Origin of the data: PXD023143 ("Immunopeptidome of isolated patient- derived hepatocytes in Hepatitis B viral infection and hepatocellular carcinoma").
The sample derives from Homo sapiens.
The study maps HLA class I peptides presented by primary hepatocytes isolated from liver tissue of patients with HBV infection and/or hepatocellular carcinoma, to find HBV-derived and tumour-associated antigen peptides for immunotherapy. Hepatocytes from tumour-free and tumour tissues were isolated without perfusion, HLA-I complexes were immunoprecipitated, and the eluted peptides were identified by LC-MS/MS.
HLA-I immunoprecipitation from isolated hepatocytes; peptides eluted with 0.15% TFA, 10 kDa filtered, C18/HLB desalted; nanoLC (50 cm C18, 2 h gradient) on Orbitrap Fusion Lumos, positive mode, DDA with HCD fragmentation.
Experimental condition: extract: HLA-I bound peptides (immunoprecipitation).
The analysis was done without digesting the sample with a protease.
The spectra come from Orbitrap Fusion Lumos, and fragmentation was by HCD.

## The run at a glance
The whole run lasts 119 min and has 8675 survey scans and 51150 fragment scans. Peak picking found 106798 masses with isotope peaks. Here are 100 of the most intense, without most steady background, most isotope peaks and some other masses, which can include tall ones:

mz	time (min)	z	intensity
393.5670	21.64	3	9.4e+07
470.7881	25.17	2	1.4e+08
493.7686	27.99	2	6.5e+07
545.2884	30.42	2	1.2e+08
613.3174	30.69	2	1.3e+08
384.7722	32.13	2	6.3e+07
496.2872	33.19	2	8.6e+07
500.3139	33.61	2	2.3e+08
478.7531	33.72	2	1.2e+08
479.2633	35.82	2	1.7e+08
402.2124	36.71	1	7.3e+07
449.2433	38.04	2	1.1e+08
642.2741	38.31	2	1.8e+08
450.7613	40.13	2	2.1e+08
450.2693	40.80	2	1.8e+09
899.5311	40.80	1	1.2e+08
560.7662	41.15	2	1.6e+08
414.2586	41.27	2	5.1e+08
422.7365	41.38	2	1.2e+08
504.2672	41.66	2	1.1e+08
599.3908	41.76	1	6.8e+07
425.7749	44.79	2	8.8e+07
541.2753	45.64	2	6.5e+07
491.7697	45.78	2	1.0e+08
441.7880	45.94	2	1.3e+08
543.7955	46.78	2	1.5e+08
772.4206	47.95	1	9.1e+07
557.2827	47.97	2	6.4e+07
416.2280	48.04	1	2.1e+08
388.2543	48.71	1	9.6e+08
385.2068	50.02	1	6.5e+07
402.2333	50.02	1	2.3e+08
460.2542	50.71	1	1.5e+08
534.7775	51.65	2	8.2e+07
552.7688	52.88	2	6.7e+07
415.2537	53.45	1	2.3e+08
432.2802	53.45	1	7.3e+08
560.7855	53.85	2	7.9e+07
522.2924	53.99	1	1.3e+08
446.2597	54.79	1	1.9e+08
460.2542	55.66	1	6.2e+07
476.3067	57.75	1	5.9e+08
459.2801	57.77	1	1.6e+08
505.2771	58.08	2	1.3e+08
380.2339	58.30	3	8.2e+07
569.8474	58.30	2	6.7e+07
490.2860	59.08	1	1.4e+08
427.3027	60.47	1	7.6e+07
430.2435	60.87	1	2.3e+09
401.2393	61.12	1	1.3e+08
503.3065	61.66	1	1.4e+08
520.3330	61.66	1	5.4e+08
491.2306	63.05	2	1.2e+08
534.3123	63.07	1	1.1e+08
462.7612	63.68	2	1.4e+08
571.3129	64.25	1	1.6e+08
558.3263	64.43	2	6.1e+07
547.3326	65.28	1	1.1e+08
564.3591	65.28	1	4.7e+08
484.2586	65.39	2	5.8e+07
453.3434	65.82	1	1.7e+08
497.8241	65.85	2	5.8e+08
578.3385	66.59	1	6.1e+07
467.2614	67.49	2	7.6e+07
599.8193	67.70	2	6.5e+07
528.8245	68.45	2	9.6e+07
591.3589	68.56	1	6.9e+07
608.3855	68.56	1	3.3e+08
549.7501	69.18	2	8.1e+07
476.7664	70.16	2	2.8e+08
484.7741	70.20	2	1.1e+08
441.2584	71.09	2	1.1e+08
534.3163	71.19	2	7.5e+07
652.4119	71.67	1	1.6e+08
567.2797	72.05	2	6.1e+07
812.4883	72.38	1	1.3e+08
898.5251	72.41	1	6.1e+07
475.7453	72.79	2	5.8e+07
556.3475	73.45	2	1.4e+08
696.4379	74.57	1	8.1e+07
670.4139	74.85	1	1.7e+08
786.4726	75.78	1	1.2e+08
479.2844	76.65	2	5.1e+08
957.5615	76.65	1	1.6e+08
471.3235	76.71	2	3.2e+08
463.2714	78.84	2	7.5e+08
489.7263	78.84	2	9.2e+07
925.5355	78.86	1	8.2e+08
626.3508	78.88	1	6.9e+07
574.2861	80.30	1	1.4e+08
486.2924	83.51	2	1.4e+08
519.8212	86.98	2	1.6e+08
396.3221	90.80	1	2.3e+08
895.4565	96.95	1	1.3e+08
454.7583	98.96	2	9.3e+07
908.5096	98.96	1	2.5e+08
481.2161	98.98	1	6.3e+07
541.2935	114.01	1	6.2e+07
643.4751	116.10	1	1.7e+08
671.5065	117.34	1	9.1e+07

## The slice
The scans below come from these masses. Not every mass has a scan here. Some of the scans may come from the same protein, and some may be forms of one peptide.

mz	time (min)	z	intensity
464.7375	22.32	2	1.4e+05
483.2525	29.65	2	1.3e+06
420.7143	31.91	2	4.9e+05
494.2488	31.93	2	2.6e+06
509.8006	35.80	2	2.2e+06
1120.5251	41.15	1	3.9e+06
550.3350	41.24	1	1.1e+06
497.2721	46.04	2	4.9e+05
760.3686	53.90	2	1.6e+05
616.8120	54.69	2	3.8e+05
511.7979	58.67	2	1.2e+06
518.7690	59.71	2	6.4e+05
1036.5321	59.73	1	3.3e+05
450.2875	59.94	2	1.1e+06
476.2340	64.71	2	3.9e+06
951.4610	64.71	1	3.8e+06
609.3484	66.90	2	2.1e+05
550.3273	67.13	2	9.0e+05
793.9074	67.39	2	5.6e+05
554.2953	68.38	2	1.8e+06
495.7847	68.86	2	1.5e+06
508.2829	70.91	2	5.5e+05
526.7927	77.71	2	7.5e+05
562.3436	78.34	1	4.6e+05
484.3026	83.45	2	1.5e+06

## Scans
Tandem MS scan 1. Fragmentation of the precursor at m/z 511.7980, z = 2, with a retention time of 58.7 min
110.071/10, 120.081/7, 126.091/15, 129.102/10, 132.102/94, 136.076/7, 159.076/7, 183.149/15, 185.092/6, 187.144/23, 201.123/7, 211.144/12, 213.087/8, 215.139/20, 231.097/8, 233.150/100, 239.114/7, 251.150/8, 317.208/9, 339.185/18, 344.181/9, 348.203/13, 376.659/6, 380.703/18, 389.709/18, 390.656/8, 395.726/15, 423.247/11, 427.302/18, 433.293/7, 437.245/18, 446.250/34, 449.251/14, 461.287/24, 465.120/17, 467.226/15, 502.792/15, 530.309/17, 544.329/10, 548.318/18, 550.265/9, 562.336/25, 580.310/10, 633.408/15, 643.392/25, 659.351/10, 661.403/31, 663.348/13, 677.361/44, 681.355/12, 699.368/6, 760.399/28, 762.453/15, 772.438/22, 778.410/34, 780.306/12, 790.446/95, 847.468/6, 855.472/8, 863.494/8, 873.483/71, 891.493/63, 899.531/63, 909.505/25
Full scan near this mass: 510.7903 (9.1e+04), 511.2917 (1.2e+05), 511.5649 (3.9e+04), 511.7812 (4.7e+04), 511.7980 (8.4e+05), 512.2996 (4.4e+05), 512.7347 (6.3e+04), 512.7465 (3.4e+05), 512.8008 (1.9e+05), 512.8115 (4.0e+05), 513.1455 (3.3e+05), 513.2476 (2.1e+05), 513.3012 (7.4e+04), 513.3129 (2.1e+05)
Fragment ions:
- y1, 132.102
- y2, 233.150
- y6, 699.368
- y8, 909.505
- b2, 211.144
- b4, 461.287
- b5, 562.336
- b6, 661.403
- b7, 790.446
- b7++, 395.726
- b8, 891.493
- b8++, 446.250
- y2-H2O, 215.139
- y3-H2O, 344.181
- y6-H2O, 681.355
- b5-H2O, 544.329
- b6-H2O, 643.392
- b7-H2O, 772.438
- b8-H2O, 873.483
- b8-H2O++, 437.245
- a2, 183.149
- a4, 433.293
- a6, 633.408
- a7, 762.453
- a8, 863.494
- precursor-H2O++, 502.792
- int TV, 201.123
- int ET-H2O, 213.087
- int ET, 231.097
- int HT, 239.114
- int IH, 251.150
- int PIH, 348.203
- int PIHT, 449.251
- int HTVE, 467.226
- int PIHTV, 548.318
- int PIHTVE, 677.361
- imm. H, 110.071
Peptide candidates:
- LPIHTVETI (prob. 99%)
Protein: Ubiquitin-conjugating enzyme E2 G1 (UBE2G1, P62253)

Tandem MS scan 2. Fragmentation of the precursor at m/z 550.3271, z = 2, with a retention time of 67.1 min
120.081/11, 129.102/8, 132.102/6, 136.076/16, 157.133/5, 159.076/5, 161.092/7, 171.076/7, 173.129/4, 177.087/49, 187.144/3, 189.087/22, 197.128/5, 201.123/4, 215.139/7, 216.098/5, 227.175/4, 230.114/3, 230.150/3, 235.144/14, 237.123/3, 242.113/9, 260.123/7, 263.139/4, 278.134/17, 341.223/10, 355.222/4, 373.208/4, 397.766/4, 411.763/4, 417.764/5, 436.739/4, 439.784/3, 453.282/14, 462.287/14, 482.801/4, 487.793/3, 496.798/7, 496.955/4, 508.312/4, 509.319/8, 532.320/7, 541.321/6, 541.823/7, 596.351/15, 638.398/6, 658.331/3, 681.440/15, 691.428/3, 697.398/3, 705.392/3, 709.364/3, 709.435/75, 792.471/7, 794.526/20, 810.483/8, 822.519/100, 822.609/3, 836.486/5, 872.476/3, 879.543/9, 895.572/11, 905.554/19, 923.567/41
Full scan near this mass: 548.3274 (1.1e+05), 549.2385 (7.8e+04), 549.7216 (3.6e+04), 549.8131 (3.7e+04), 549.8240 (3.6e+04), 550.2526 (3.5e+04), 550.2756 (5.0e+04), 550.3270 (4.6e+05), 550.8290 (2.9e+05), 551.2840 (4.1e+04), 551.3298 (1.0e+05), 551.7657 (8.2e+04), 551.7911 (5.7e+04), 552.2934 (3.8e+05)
Fragment ions:
- y2, 177.087
- y3, 278.134
- b5, 509.319
- b6, 596.351
- b7, 709.435
- b7++, 355.222
- b8, 822.519
- b8++, 411.763
- b9, 923.567
- b9++, 462.287
- y2-H2O, 159.076
- y3-H2O, 260.123
- y4-H2O, 373.208
- b7-H2O, 691.428
- b9-H2O, 905.554
- b9-H2O++, 453.282
- b10-H2O++, 496.798
- a7, 681.440
- a8, 794.526
- a9, 895.572
- precursor-H2O++, 541.321
- int TS-CO, 161.092
- int TS-H2O, 171.076
- int SI-CO, 173.129
- int LT-CO, 187.144
- int TS, 189.087
- int LT-H2O, 197.128
- int SI, 201.123
- int LT, 215.139
- int IL, 227.175
- int PRLASI, 638.398
- precursor-H2O++ M+1, 541.823
Peptide candidates:
- APRLASILTSA (prob. 99%)
Protein: Bifunctional coenzyme A synthase (COASY, Q13057)

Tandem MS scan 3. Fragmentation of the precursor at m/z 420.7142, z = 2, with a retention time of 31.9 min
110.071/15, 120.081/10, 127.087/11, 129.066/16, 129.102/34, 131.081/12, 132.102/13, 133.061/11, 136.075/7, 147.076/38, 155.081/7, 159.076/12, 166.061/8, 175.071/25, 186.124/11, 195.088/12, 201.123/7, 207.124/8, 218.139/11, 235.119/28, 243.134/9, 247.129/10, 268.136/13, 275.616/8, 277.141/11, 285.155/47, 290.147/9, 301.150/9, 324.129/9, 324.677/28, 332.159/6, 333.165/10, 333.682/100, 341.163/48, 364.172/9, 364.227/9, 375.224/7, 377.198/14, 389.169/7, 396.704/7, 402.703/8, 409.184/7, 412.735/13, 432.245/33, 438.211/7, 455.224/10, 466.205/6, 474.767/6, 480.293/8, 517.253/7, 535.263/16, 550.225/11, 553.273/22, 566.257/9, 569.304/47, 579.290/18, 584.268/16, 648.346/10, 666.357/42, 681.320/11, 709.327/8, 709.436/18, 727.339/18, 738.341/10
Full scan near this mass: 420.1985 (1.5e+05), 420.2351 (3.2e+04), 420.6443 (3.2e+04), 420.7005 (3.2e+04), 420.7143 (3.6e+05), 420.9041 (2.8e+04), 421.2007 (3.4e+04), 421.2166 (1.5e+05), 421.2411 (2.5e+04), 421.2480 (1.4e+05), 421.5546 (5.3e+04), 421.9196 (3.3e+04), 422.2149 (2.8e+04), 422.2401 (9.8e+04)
Fragment ions:
- y1, 132.102
- y2, 247.129
- y3, 375.224
- y4, 432.245
- y5, 569.304
- y5++, 285.155
- y6, 666.357
- y6++, 333.682
- y7++, 377.198
- b2, 175.071
- b4, 409.184
- b5, 466.205
- b7, 709.327
- y6-H2O, 648.346
- y6-H2O++, 324.677
- a2, 147.076
- a5, 438.211
- int GK, 186.124
- int HG, 195.088
- int PH-CO, 207.124
- int PH, 235.119
- int GKD, 301.150
- int PHGKD, 535.263
- imm. H, 110.071
Peptide candidates:
- SSPHGKDL (prob. 99%)
Protein: Serotransferrin (TF, P02787)

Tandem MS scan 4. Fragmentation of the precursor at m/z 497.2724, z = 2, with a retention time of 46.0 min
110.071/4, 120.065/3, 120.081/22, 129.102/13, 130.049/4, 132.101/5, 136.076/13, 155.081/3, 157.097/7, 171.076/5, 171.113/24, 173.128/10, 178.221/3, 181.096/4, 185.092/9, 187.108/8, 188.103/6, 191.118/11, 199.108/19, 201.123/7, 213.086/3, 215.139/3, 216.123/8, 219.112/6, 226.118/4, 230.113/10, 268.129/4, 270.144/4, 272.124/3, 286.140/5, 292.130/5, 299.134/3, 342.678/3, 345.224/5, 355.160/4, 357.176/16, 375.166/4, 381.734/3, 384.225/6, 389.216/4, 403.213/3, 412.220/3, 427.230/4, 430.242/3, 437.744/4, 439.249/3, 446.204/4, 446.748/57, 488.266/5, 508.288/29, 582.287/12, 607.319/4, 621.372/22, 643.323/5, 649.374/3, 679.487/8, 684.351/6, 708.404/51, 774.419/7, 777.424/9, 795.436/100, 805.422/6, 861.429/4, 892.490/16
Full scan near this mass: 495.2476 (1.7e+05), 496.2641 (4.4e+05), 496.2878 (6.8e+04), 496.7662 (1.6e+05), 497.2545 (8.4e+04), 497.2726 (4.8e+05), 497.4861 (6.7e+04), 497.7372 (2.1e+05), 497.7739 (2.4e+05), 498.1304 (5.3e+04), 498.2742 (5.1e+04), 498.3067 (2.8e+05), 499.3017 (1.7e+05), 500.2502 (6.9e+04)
Fragment ions:
- y3, 345.224
- y4, 508.288
- y5, 621.372
- y6, 708.404
- y7, 795.436
- y8, 892.490
- y8++, 446.748
- b2, 199.108
- b3, 286.140
- b7, 805.422
- b7++, 403.213
- y7-H2O, 777.424
- y7-H2O++, 389.216
- y8-H2O++, 437.744
- b2-H2O, 181.096
- b3-H2O, 268.129
- b4-H2O, 355.160
- a2, 171.113
- precursor-H2O++, 488.266
- int PS-CO, 157.097
- int SL-CO, 173.128
- int PS, 185.092
- int SL, 201.123
- int PSS, 272.124
- imm. Y, 136.076
Peptide candidates:
- TPSSLYRVA (prob. 99%)
Protein: THO complex subunit 2 (THOC2, Q8NI27)

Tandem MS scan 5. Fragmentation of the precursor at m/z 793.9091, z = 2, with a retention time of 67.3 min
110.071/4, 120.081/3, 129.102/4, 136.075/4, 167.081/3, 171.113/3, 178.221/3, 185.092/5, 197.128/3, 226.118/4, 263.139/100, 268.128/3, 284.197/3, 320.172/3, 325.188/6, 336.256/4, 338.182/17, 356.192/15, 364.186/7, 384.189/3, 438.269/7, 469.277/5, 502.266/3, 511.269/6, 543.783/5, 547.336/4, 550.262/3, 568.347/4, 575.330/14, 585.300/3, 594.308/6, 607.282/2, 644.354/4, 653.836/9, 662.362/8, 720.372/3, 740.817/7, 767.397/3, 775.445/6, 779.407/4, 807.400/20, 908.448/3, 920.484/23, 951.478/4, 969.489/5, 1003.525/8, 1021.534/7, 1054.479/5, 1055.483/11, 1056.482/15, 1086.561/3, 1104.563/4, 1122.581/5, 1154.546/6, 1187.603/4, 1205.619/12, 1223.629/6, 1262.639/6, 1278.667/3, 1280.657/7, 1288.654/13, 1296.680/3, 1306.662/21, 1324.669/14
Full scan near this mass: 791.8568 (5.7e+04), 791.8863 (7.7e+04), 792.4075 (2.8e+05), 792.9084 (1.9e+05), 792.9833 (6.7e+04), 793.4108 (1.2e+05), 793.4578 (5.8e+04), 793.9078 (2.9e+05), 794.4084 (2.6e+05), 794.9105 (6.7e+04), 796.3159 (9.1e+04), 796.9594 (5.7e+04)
Fragment ions:
- y2, 263.139
- y3, 364.186
- b3, 338.182
- b5, 550.262
- b8, 807.400
- b9, 920.484
- b10, 1021.534
- b10++, 511.269
- b11, 1122.581
- b12, 1223.629
- b13, 1324.669
- b3-H2O, 320.172
- b10-H2O, 1003.525
- b10-H2O++, 502.266
- b11-H2O, 1104.563
- b12-H2O, 1205.619
- b13-H2O, 1306.662
- b13-H2O++, 653.836
- a8, 779.407
- a13, 1296.680
- imm. H, 110.071
- imm. F, 120.081
Peptide candidates:
- SIHPDTGVITTTTPF (prob. 99%)
Protein: Desmocollin-1 (DSC1, Q08554), a common contaminant

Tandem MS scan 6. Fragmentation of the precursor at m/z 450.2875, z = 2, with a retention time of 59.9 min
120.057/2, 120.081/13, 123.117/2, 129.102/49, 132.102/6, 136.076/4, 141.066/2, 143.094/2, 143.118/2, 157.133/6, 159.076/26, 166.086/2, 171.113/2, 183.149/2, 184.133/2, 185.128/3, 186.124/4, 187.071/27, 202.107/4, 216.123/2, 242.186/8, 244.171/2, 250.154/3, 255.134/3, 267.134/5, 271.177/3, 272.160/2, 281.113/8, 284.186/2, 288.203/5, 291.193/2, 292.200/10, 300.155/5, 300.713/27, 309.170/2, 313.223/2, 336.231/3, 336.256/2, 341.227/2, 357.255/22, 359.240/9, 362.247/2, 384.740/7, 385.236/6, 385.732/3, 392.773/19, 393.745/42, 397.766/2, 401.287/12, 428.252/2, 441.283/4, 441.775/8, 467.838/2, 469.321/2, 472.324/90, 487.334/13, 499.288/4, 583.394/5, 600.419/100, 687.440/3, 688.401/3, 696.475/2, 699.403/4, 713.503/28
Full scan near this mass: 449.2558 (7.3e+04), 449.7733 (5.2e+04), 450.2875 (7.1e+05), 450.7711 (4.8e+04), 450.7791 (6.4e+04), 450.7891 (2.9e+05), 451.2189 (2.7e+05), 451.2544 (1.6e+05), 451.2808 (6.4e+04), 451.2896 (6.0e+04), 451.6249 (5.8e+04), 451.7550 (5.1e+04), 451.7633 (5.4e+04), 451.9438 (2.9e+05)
Fragment ions:
- y1, 132.102
- y2, 288.203
- y3, 401.287
- y4, 472.324
- y5, 600.419
- y5++, 300.713
- y6, 713.503
- y6++, 357.255
- y7++, 392.773
- b2, 187.071
- b3, 300.155
- b4, 428.252
- b5, 499.288
- b7++, 384.740
- y2-NH3, 271.177
- y5-NH3, 583.394
- y5-NH3++, 292.200
- y6-NH3, 696.475
- a2, 159.076
- a3, 272.160
- precursor-H2O++, 441.283
- precursor-NH3++, 441.775
- int AL-CO, 157.133
- int AL, 185.128
- int LK, 242.186
- int ALK, 313.223
- int ALR, 341.227
- int KALR, 469.321
Peptide candidates:
- DALKALRL (prob. 99%)
Protein: DNA excision repair protein ERCC-6 (ERCC6, Q03468)

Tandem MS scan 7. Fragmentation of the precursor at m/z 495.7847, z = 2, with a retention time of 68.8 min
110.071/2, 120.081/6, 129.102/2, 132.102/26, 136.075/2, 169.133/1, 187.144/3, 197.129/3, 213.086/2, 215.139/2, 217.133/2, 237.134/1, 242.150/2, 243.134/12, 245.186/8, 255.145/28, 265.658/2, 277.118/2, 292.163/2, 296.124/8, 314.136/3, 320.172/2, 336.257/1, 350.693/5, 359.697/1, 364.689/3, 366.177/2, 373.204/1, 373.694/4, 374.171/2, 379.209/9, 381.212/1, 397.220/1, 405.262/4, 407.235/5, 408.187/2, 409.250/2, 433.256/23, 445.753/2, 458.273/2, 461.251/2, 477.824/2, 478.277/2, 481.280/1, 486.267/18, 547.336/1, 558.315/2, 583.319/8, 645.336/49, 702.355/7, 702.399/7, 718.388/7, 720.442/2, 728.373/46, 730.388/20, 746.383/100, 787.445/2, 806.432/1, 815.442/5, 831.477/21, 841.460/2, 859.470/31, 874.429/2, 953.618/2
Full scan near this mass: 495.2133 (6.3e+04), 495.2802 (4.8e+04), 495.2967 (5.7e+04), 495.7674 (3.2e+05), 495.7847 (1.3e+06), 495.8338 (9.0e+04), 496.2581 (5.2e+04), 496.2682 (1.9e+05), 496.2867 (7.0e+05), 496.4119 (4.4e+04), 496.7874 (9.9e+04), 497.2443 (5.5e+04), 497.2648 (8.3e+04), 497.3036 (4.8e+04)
Fragment ions:
- y1, 132.102
- y2, 245.186
- y5, 558.315
- b2, 320.172
- b3, 433.256
- b4++, 265.658
- b5, 645.336
- b6, 746.383
- b6++, 373.694
- b7, 859.470
- b6-H2O, 728.373
- b6-H2O++, 364.689
- b7-H2O, 841.460
- a3, 405.262
- a6, 718.388
- a7, 831.477
- int TL-CO, 187.144
- int TL-H2O, 197.129
- int PD, 213.086
- int TL, 215.139
- int PDT-H2O, 296.124
- int PDT, 314.136
- imm. Y, 136.075
Peptide candidates:
- RYLPDTLL (prob. 90%)
Protein: Catechol O-methyltransferase (COMT, P21964)

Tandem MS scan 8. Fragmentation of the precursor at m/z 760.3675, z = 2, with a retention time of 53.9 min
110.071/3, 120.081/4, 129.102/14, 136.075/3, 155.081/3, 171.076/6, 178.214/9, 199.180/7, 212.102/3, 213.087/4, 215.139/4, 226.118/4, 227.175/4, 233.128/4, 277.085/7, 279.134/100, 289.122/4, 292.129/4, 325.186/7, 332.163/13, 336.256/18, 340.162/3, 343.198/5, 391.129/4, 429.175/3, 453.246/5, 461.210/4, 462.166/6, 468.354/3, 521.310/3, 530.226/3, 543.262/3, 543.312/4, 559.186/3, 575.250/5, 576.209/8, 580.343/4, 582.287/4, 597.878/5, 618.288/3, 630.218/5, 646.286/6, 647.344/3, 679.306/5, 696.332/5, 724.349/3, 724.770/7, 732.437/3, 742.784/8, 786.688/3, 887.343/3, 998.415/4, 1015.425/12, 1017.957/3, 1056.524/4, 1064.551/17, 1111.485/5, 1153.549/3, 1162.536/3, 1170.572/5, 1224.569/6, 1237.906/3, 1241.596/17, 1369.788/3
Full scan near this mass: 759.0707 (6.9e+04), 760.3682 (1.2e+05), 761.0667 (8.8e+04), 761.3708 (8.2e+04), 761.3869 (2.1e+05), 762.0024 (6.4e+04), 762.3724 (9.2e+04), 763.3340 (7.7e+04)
Fragment ions:
- y2, 279.134
- b2, 227.175
- b4, 468.354
- b9, 1056.524
- b10, 1170.572
- b11, 1241.596
- b11-NH3, 1224.569
- a2, 199.180
- imm. Y, 136.075
Peptide candidates:
- IIKIEDDNDNAPY (prob. 90%)
Protein: Desmocollin-1 (DSC1, Q08554), a common contaminant

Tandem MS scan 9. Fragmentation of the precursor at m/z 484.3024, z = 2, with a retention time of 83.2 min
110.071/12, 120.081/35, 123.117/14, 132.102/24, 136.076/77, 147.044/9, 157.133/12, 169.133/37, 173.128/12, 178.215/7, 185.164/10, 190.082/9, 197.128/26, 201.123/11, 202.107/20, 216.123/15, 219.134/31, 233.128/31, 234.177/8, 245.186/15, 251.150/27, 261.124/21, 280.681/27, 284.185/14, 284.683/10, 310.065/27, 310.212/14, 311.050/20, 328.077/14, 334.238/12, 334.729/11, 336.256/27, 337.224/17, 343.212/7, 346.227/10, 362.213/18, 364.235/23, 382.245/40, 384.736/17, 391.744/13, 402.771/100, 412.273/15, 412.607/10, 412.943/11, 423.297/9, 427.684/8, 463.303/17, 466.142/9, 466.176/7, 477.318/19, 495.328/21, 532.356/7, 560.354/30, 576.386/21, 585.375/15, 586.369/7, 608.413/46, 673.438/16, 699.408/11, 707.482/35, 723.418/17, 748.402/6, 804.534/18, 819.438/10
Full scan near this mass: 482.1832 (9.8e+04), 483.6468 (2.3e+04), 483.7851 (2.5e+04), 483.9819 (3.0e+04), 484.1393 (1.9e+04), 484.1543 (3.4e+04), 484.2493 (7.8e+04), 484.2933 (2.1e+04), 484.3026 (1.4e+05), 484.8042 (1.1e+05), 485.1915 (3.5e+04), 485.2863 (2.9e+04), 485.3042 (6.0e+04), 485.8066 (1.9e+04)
Fragment ions:
- y1, 132.102
- y2, 245.186
- y3, 382.245
- y4, 495.328
- y5, 608.413
- y6, 707.482
- y7, 804.534
- y7++, 402.771
- b2, 261.124
- b6, 723.418
- b6++, 362.213
- y3-H2O, 364.235
- y4-H2O, 477.318
- a2, 233.128
- int PVI, 310.212
- int PVII, 423.297
- int VIIH, 463.303
- int PVIIH, 560.354
- int PVIIHL, 673.438
- imm. H, 110.071
- imm. Y, 136.076
Peptide candidates:
- YPVIIHLI (prob. 99%)
Protein: Very long chain fatty acid elongase 1 (ELOVL1, Q9BW60)

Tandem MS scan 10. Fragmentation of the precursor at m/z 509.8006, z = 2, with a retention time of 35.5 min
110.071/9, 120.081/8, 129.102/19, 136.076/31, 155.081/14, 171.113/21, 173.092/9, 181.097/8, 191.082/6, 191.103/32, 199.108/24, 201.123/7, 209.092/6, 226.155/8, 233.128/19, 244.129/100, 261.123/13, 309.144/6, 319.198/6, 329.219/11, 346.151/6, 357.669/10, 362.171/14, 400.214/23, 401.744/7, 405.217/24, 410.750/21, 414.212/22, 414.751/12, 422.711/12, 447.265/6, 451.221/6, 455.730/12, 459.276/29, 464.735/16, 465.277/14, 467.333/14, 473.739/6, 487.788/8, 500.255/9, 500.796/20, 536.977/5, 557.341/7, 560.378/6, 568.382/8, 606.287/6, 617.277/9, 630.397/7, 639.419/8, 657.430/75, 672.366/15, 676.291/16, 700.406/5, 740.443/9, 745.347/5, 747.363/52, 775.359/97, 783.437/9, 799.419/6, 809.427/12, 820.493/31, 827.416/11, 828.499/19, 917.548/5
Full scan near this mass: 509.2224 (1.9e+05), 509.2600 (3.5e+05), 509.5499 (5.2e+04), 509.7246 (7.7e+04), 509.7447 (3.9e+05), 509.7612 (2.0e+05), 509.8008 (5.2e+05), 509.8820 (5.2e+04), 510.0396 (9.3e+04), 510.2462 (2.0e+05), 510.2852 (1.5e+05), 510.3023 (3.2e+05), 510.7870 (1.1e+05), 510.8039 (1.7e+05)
Fragment ions:
- y2, 191.103
- y3, 319.198
- y5, 560.378
- y6, 657.430
- y6++, 329.219
- y7, 820.493
- y7++, 410.750
- y8, 917.548
- y8++, 459.276
- b2, 199.108
- b3, 362.171
- b6, 700.406
- b7, 828.499
- b7++, 414.751
- b8++, 465.277
- y2-H2O, 173.092
- y6-H2O, 639.419
- y7-H2O++, 401.744
- b2-H2O, 181.097
- a2, 171.113
- precursor-H2O++, 500.796
- int PKLK, 467.333
- int PKLKT, 568.382
- imm. Y, 136.076
Peptide candidates:
- TPYPKLKTA (prob. 99%)
Protein: Spatacsin (SPG11, Q96JI7)

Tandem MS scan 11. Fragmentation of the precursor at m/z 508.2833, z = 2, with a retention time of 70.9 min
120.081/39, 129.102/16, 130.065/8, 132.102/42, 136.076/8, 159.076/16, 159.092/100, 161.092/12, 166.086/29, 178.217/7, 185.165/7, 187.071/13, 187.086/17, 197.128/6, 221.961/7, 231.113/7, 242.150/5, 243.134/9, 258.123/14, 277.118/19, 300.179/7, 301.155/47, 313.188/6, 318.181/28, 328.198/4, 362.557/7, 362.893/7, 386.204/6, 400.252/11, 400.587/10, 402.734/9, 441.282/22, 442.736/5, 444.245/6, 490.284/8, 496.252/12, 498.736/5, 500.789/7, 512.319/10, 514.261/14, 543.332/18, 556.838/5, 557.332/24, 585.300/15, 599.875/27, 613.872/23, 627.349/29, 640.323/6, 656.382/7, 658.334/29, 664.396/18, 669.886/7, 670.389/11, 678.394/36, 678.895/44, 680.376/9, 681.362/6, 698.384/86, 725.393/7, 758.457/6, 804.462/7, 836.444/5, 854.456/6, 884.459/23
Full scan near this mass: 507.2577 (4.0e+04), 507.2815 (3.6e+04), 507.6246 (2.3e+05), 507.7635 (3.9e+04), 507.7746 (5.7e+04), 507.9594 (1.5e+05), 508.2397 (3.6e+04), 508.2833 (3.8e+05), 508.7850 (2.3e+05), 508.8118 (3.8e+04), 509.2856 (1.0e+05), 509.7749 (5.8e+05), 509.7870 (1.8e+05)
Fragment ions:
- y1, 132.102
- y2, 318.181
- y6, 758.457
- b2, 187.071
- b4, 386.204
- b5, 514.261
- b6, 627.349
- b7, 698.384
- b8, 884.459
- b8++, 442.736
- b5-H2O, 496.252
- b7-H2O, 680.376
- b7-NH3, 681.362
- a2, 159.076
- a7, 670.389
- int QIA, 313.188
- int AKQ, 328.198
- int AKQI, 441.282
- imm. W, 159.092
Peptide candidates:
- DAAKQIAWI (prob. 99%)
Protein: Sister chromatid cohesion protein PDS5 homolog B (PDS5B, Q9NTI5)

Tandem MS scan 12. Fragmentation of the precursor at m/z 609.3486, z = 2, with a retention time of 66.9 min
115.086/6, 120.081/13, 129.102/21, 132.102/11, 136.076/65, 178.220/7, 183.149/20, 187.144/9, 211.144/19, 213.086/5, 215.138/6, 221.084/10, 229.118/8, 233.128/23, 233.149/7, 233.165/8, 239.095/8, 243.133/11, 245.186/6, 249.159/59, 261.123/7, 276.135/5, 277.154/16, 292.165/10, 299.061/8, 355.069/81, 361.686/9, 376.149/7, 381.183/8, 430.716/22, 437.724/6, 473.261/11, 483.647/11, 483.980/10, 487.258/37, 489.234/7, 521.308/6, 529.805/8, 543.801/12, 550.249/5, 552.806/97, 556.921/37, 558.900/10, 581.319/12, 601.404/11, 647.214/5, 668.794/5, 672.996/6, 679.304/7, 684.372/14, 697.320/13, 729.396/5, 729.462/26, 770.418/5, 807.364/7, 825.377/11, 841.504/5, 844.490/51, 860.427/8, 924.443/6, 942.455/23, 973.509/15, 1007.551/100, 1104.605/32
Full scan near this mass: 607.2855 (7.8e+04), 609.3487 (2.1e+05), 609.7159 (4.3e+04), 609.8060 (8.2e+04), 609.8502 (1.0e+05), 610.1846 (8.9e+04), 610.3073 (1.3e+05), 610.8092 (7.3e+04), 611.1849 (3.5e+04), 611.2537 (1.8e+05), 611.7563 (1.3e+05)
Fragment ions:
- y1, 132.102
- y2, 245.186
- y5, 601.404
- y6, 729.462
- y7, 844.490
- y8, 1007.551
- y9, 1104.605
- y9++, 552.806
- b2, 211.144
- b4, 489.234
- b7++, 437.724
- b8, 973.509
- b8++, 487.258
- b9++, 543.801
- a2, 183.149
- int PY-CO, 233.128
- int PY, 261.123
- int PYD, 376.149
- imm. Y, 136.076
Peptide candidates:
- LPYDQTRVIL (prob. 99%)
Protein: Tyrosine-protein phosphatase non-receptor type 18 (PTPN18, Q99952)

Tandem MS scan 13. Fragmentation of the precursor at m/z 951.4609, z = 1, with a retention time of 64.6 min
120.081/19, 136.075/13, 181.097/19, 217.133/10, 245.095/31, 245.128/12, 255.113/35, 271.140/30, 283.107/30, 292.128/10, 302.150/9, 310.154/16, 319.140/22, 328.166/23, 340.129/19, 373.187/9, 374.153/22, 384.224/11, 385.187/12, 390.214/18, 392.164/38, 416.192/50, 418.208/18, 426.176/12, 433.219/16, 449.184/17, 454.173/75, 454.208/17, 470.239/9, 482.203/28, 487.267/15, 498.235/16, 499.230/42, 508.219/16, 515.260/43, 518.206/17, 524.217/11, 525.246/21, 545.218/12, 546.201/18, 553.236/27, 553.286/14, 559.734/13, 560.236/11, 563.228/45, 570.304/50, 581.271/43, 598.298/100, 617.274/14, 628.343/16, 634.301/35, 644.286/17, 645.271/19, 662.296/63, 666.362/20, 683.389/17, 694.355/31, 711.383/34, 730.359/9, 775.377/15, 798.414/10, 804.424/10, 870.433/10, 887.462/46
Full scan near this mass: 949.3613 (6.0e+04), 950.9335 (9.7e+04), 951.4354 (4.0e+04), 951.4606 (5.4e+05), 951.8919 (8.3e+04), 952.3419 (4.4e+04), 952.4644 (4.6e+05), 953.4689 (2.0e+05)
Fragment ions:
- y8, 804.424
- b2, 245.095
- b3, 392.164
- b4, 449.184
- b5, 563.228
- b6, 662.296
- b7, 775.377
- b2-CH4SO, 181.097
- b3-CH4SO, 328.166
- b4-CH4SO, 385.187
- b5-CH4SO, 499.230
- b5-H2O, 545.218
- b5-NH3, 546.201
- b6-CH4SO, 598.298
- b6-H2O, 644.286
- b6-NH3, 645.271
- b7-CH4SO, 711.383
- b8-CH4SO, 798.414
- a6, 634.301
- precursor-CH4SO, 887.462
- imm. F, 120.081
Peptide candidates:
- M(ox)PFGNVISA (prob. 99%)
Protein: CUGBP Elav-like family member 2 (CELF2, O95319)

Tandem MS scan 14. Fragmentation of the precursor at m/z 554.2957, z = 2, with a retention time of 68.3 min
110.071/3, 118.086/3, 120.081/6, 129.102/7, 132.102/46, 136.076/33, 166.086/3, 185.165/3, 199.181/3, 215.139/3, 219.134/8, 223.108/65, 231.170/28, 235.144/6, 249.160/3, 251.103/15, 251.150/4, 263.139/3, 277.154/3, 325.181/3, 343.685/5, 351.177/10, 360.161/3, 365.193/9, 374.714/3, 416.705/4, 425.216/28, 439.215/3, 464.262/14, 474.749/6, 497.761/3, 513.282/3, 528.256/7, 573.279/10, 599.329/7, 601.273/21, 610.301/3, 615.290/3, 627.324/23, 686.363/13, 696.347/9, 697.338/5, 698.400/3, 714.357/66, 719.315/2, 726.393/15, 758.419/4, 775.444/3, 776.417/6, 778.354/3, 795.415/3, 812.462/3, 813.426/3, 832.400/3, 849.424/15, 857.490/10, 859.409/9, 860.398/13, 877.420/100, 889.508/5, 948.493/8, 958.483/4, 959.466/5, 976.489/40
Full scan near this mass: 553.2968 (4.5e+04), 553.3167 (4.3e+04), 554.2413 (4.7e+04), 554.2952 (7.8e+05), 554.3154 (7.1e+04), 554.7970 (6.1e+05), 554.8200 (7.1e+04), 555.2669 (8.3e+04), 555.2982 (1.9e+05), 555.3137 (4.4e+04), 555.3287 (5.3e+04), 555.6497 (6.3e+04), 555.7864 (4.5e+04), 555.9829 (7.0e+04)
Fragment ions:
- y1, 132.102
- y2, 231.170
- y6, 758.419
- y7, 857.490
- b2, 251.103
- b5, 601.273
- b6, 714.357
- b7, 877.420
- b7++, 439.215
- b8, 976.489
- b6-H2O, 696.347
- b7-H2O, 859.409
- b7-NH3, 860.398
- b8-H2O, 958.483
- b8-NH3, 959.466
- a2, 223.108
- a5, 573.279
- a6, 686.363
- a7, 849.424
- a8, 948.493
- int YV-CO, 235.144
- int LY-CO, 249.160
- int HL, 251.150
- int YV, 263.139
- int LY, 277.154
- int VNH, 351.177
- int NHL, 365.193
- int VNHL, 464.262
- int HLYV, 513.282
- int NHLY, 528.256
- imm. H, 110.071
- imm. Y, 136.076
Peptide candidates:
- SYVNHLYVI (prob. 99%)
Protein: Rap guanine nucleotide exchange factor 5 (RAPGEF5, Q92565)

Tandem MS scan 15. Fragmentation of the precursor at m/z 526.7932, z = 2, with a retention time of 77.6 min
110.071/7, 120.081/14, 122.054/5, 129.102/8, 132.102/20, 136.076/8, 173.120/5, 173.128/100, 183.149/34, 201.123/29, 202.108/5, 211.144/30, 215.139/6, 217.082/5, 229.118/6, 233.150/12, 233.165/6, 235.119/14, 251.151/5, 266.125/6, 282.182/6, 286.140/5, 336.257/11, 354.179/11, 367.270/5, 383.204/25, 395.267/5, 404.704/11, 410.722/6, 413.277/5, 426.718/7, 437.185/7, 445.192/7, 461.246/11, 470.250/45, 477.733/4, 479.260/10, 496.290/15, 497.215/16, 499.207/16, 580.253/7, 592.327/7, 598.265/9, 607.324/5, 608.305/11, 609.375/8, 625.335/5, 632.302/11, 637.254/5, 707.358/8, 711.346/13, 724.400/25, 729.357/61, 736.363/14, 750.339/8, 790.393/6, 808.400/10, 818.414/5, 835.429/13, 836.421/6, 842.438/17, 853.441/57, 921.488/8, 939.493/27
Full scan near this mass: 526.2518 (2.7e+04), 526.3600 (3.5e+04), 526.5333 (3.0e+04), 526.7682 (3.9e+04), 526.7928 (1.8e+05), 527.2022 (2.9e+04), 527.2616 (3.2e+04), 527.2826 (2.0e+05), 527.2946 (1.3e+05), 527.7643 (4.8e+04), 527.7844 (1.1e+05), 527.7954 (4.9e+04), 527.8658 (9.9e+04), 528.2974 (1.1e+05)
Fragment ions:
- y1, 132.102
- y2, 233.150
- y5, 632.302
- y6, 729.357
- y7, 842.438
- y8, 939.493
- y8++, 470.250
- b2, 211.144
- b7++, 410.722
- b8, 921.488
- b8++, 461.246
- y2-H2O, 215.139
- y6-H2O, 711.346
- a2, 183.149
- int PHFD, 497.215
- int PLPHF, 592.327
- int PHFDT, 598.265
- imm. H, 110.071
- imm. F, 120.081
Peptide candidates:
- LPLPHFDTI (prob. 99%)
Protein: Targeting protein for Xklp2 (TPX2, Q9ULW0)
Likely co-fragmented peptide: SLEDILHQV (2+, m/z 527.28): b2 201.123, y3 383.204, b4 445.192, y4 496.290, y5 609.375, y6 724.400, y7 853.441

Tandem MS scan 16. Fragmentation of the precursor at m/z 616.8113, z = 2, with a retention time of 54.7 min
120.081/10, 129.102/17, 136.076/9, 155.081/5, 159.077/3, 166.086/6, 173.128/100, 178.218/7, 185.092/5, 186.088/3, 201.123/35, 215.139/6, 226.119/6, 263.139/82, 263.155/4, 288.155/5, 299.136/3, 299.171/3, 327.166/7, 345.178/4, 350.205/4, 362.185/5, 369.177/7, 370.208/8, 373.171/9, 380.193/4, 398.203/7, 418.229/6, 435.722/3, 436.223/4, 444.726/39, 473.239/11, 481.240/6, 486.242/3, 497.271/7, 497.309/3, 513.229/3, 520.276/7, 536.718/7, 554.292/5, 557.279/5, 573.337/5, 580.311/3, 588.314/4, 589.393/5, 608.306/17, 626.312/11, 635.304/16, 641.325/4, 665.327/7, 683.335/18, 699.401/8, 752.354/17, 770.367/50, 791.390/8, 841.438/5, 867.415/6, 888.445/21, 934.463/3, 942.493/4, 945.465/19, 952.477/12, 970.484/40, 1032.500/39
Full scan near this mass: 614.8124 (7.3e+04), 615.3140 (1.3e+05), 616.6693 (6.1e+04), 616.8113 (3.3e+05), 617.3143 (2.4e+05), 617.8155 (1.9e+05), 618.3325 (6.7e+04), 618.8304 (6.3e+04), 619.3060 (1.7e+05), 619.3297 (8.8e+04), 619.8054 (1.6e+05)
Fragment ions:
- y1, 166.086
- y2, 263.139
- y4, 520.276
- y5, 635.304
- y7, 791.390
- y8, 888.445
- y8++, 444.726
- y9, 945.465
- y9++, 473.239
- y10, 1032.500
- b2, 201.123
- b3, 288.155
- b4, 345.178
- b9, 841.438
- b10, 970.484
- y8-H2O++, 435.722
- b4-H2O, 327.166
- b6-H2O, 481.240
- b7-H2O, 580.311
- b10-H2O, 952.477
- a2, 173.128
- a10, 942.493
- int GP, 155.081
- int SGPG, 299.136
- int PGVD, 369.177
- int DKE, 373.171
- int PGVDK, 497.271
- int PGVDKE, 626.312
- imm. F, 120.081
Peptide candidates:
- SISGPGVDKEPF (prob. 99%)
Protein: Desmocollin-1 (DSC1, Q08554), a common contaminant

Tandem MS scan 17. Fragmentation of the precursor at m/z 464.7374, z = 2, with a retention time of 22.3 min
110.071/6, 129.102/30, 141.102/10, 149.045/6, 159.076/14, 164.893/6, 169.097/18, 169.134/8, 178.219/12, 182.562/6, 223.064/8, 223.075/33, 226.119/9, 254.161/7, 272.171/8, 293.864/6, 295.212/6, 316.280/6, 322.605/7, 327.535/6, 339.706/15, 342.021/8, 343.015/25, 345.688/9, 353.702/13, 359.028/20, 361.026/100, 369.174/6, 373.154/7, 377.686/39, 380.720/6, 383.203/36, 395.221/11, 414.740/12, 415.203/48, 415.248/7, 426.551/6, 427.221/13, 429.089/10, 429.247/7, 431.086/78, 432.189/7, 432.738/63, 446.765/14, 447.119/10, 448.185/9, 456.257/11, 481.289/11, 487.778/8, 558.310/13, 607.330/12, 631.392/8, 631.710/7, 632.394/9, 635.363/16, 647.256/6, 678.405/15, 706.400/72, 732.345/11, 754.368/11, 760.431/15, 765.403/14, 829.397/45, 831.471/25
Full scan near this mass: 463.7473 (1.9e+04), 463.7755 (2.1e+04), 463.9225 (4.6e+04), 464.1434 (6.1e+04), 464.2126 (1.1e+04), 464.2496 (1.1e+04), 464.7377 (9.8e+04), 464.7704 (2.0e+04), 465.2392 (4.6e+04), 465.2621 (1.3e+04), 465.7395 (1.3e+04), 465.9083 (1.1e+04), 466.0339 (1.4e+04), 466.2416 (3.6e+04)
Fragment ions:
- y2, 223.075
- y5, 448.185
- y7, 732.345
- y8, 829.397
- y8++, 415.203
- b4, 481.289
- b6, 635.363
- b7, 706.400
- b7++, 353.702
- b8++, 427.221
- y2-CH4SO, 159.076
- y8-CH4SO, 765.403
- y8-CH4SO++, 383.203
- a2, 169.134
- a7, 678.405
- precursor-CH4SO++, 432.738
- int PGA, 226.119
- int PGAM(ox), 373.154
- int PRQPGA, 607.330
Peptide candidates:
- VPRQPGAM(ox)G (prob. 95%)
Protein: MICAL-like protein 2 (MICALL2, Q8IY33)

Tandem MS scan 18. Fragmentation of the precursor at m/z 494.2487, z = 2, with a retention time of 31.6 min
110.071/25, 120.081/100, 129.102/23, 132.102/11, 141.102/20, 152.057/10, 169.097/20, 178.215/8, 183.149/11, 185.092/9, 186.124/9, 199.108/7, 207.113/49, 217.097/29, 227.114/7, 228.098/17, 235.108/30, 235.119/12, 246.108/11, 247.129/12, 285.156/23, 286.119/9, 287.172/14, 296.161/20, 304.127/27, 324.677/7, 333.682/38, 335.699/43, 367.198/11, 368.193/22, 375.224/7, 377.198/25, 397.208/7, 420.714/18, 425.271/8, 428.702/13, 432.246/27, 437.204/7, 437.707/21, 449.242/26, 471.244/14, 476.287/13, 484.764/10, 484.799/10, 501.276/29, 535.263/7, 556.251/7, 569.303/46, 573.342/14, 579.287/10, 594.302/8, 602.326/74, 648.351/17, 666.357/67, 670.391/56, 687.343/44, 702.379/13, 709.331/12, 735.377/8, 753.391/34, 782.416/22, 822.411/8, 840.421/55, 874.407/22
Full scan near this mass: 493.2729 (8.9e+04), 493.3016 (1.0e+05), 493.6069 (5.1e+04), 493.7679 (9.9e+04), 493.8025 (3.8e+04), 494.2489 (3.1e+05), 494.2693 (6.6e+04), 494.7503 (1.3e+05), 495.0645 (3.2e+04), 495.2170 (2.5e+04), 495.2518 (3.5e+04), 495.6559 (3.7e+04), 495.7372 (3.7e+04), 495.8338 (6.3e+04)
Relative to scan 3, this peptide measures about 147.07 Da heavier. The peaks in common include scan 3's y2, y3, y4, y5, y5++, y6, y6++ and y7++. Moved by the same mass: scan 3's b4 to 556.251 (b5 here).
Fragment ions:
- y1, 132.102
- y2, 247.129
- y3, 375.224
- y4, 432.246
- y5, 569.303
- y5++, 285.156
- y6, 666.357
- y6++, 333.682
- y7, 753.391
- y7++, 377.198
- y8, 840.421
- y8++, 420.714
- b2, 235.108
- b5, 556.251
- b8++, 428.702
- y6-H2O, 648.351
- y6-H2O++, 324.677
- y7-H2O, 735.377
- y7-H2O++, 368.193
- y8-H2O, 822.411
- b2-H2O, 217.097
- b3-H2O, 304.127
- a2, 207.113
- int SP, 185.092
- int GK, 186.124
- int PH, 235.119
- int PHGKD, 535.263
- imm. H, 110.071
- imm. F, 120.081
Peptide candidates:
- FSSPHGKDL (prob. 99%)
Protein: Serotransferrin (TF, P02787)

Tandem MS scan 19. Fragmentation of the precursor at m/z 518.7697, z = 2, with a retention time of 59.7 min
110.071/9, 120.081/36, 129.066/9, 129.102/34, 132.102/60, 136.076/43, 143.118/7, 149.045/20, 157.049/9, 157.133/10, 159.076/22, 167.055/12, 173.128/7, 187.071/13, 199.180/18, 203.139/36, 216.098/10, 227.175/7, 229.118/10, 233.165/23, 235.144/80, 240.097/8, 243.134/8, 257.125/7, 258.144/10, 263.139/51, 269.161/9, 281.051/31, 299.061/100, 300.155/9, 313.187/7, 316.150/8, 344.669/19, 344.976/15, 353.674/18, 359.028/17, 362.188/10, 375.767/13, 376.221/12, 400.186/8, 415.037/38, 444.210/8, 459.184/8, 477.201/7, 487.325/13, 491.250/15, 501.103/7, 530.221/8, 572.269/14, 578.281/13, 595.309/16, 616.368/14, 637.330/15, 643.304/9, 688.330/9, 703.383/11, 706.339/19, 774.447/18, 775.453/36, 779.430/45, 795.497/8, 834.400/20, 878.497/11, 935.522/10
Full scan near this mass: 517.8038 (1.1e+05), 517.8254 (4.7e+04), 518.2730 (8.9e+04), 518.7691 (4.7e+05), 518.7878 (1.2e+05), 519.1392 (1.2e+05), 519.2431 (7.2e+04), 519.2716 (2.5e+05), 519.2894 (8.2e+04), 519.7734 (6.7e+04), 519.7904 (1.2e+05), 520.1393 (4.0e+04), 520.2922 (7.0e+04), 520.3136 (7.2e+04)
Fragment ions:
- y1, 132.102
- y2, 203.139
- b2, 263.139
- b3, 376.221
- b4, 491.250
- b5, 578.281
- b6, 706.339
- b7, 834.400
- y3-H2O, 313.187
- y6-H2O, 643.304
- b6-H2O, 688.330
- a2, 235.144
- int IDS, 316.150
- int IDSQ, 444.210
- int DSQQ, 459.184
- imm. Y, 136.076
Peptide candidates:
- YVIDSQQAL (prob. 98%)
Protein: Rap guanine nucleotide exchange factor 5 (RAPGEF5, Q92565)

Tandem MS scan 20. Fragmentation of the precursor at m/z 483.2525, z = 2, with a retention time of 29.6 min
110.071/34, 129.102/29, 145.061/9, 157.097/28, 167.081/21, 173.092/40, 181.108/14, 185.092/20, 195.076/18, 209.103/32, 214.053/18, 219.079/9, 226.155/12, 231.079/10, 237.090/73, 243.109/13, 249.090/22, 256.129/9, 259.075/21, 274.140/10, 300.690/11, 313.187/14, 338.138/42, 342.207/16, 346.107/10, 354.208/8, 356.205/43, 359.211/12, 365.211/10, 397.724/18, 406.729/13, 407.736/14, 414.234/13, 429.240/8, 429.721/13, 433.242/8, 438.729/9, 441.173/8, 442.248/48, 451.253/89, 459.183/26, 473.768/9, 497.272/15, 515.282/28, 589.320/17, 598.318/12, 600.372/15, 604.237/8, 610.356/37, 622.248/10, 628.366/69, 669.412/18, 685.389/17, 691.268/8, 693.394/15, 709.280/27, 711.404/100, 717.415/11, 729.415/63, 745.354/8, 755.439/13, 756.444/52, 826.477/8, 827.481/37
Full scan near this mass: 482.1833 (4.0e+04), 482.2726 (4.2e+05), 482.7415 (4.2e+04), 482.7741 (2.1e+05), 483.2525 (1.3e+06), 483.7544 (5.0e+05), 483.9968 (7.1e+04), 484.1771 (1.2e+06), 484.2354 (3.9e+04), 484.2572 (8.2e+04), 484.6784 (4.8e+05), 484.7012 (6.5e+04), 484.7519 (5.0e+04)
Fragment ions:
- y2, 237.090
- y3, 338.138
- b2, 185.092
- b3, 313.187
- b4, 414.234
- b5, 515.282
- b6, 628.366
- b7, 729.415
- b7++, 365.211
- b8++, 438.729
- y2-CH4SO, 173.092
- y2-H2O, 219.079
- y3-CH4SO, 274.140
- y6-CH4SO, 589.320
- y7-CH4SO, 717.415
- b2-H2O, 167.081
- b5-H2O, 497.272
- b6-H2O, 610.356
- b7-H2O, 711.404
- b7-H2O++, 356.205
- b8-H2O++, 429.721
- a2, 157.097
- a6, 600.372
- precursor-CH4SO++, 451.253
- int PK, 226.155
- int TM(ox)-H2O, 231.079
- int TM(ox), 249.090
Peptide candidates:
- SPKTTITM(ox)A (prob. 99%)
Protein: Protein FAM98B (FAM98B, Q52LJ0)

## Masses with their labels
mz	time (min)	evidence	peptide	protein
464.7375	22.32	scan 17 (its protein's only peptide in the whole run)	VPRQPGAM(ox)G	MICALL2 (rests on one peptide)
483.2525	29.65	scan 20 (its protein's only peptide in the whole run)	SPKTTITM(ox)A	FAM98B (rests on one peptide)
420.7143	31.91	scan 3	SSPHGKDL	TF
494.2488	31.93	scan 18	FSSPHGKDL	TF
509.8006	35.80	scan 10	TPYPKLKTA	SPG11
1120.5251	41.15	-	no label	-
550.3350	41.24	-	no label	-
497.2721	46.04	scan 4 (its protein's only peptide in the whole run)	TPSSLYRVA	THOC2 (rests on one peptide)
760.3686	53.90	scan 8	IIKIEDDNDNAPY	DSC1, a contaminant
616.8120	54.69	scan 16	SISGPGVDKEPF	DSC1, a contaminant
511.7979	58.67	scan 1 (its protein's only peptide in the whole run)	LPIHTVETI	UBE2G1 (rests on one peptide)
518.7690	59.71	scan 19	YVIDSQQAL	RAPGEF5
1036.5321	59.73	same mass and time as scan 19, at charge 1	YVIDSQQAL	RAPGEF5
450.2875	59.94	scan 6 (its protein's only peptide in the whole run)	DALKALRL	ERCC6 (rests on one peptide)
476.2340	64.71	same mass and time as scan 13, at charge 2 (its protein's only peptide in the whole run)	M(ox)PFGNVISA	CELF2 (rests on one peptide)
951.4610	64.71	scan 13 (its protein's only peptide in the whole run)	M(ox)PFGNVISA	CELF2 (rests on one peptide)
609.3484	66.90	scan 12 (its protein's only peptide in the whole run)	LPYDQTRVIL	PTPN18 (rests on one peptide)
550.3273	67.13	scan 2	APRLASILTSA	COASY
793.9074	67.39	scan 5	SIHPDTGVITTTTPF	DSC1, a contaminant
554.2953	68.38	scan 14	SYVNHLYVI	RAPGEF5
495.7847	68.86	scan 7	RYLPDTLL	COMT
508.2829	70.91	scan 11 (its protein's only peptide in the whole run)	DAAKQIAWI	PDS5B (rests on one peptide)
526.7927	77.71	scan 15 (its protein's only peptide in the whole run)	LPLPHFDTI	TPX2 (rests on one peptide)
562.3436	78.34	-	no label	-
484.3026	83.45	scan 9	YPVIIHLI	ELOVL1

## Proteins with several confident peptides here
- Scans 3 and 18: 2 peptides of Serotransferrin (TF, P02787). These scans cover residues 304-312 of its 698 residues.
- Scans 5, 8 and 16: 3 peptides of Desmocollin-1 (DSC1, Q08554), a common contaminant. These scans cover residues 171-182, 229-241 and 295-309 of its 894 residues.
- Scans 14 and 19: 2 peptides of Rap guanine nucleotide exchange factor 5 (RAPGEF5, Q92565). These scans cover residues 555-569 of its 580 residues.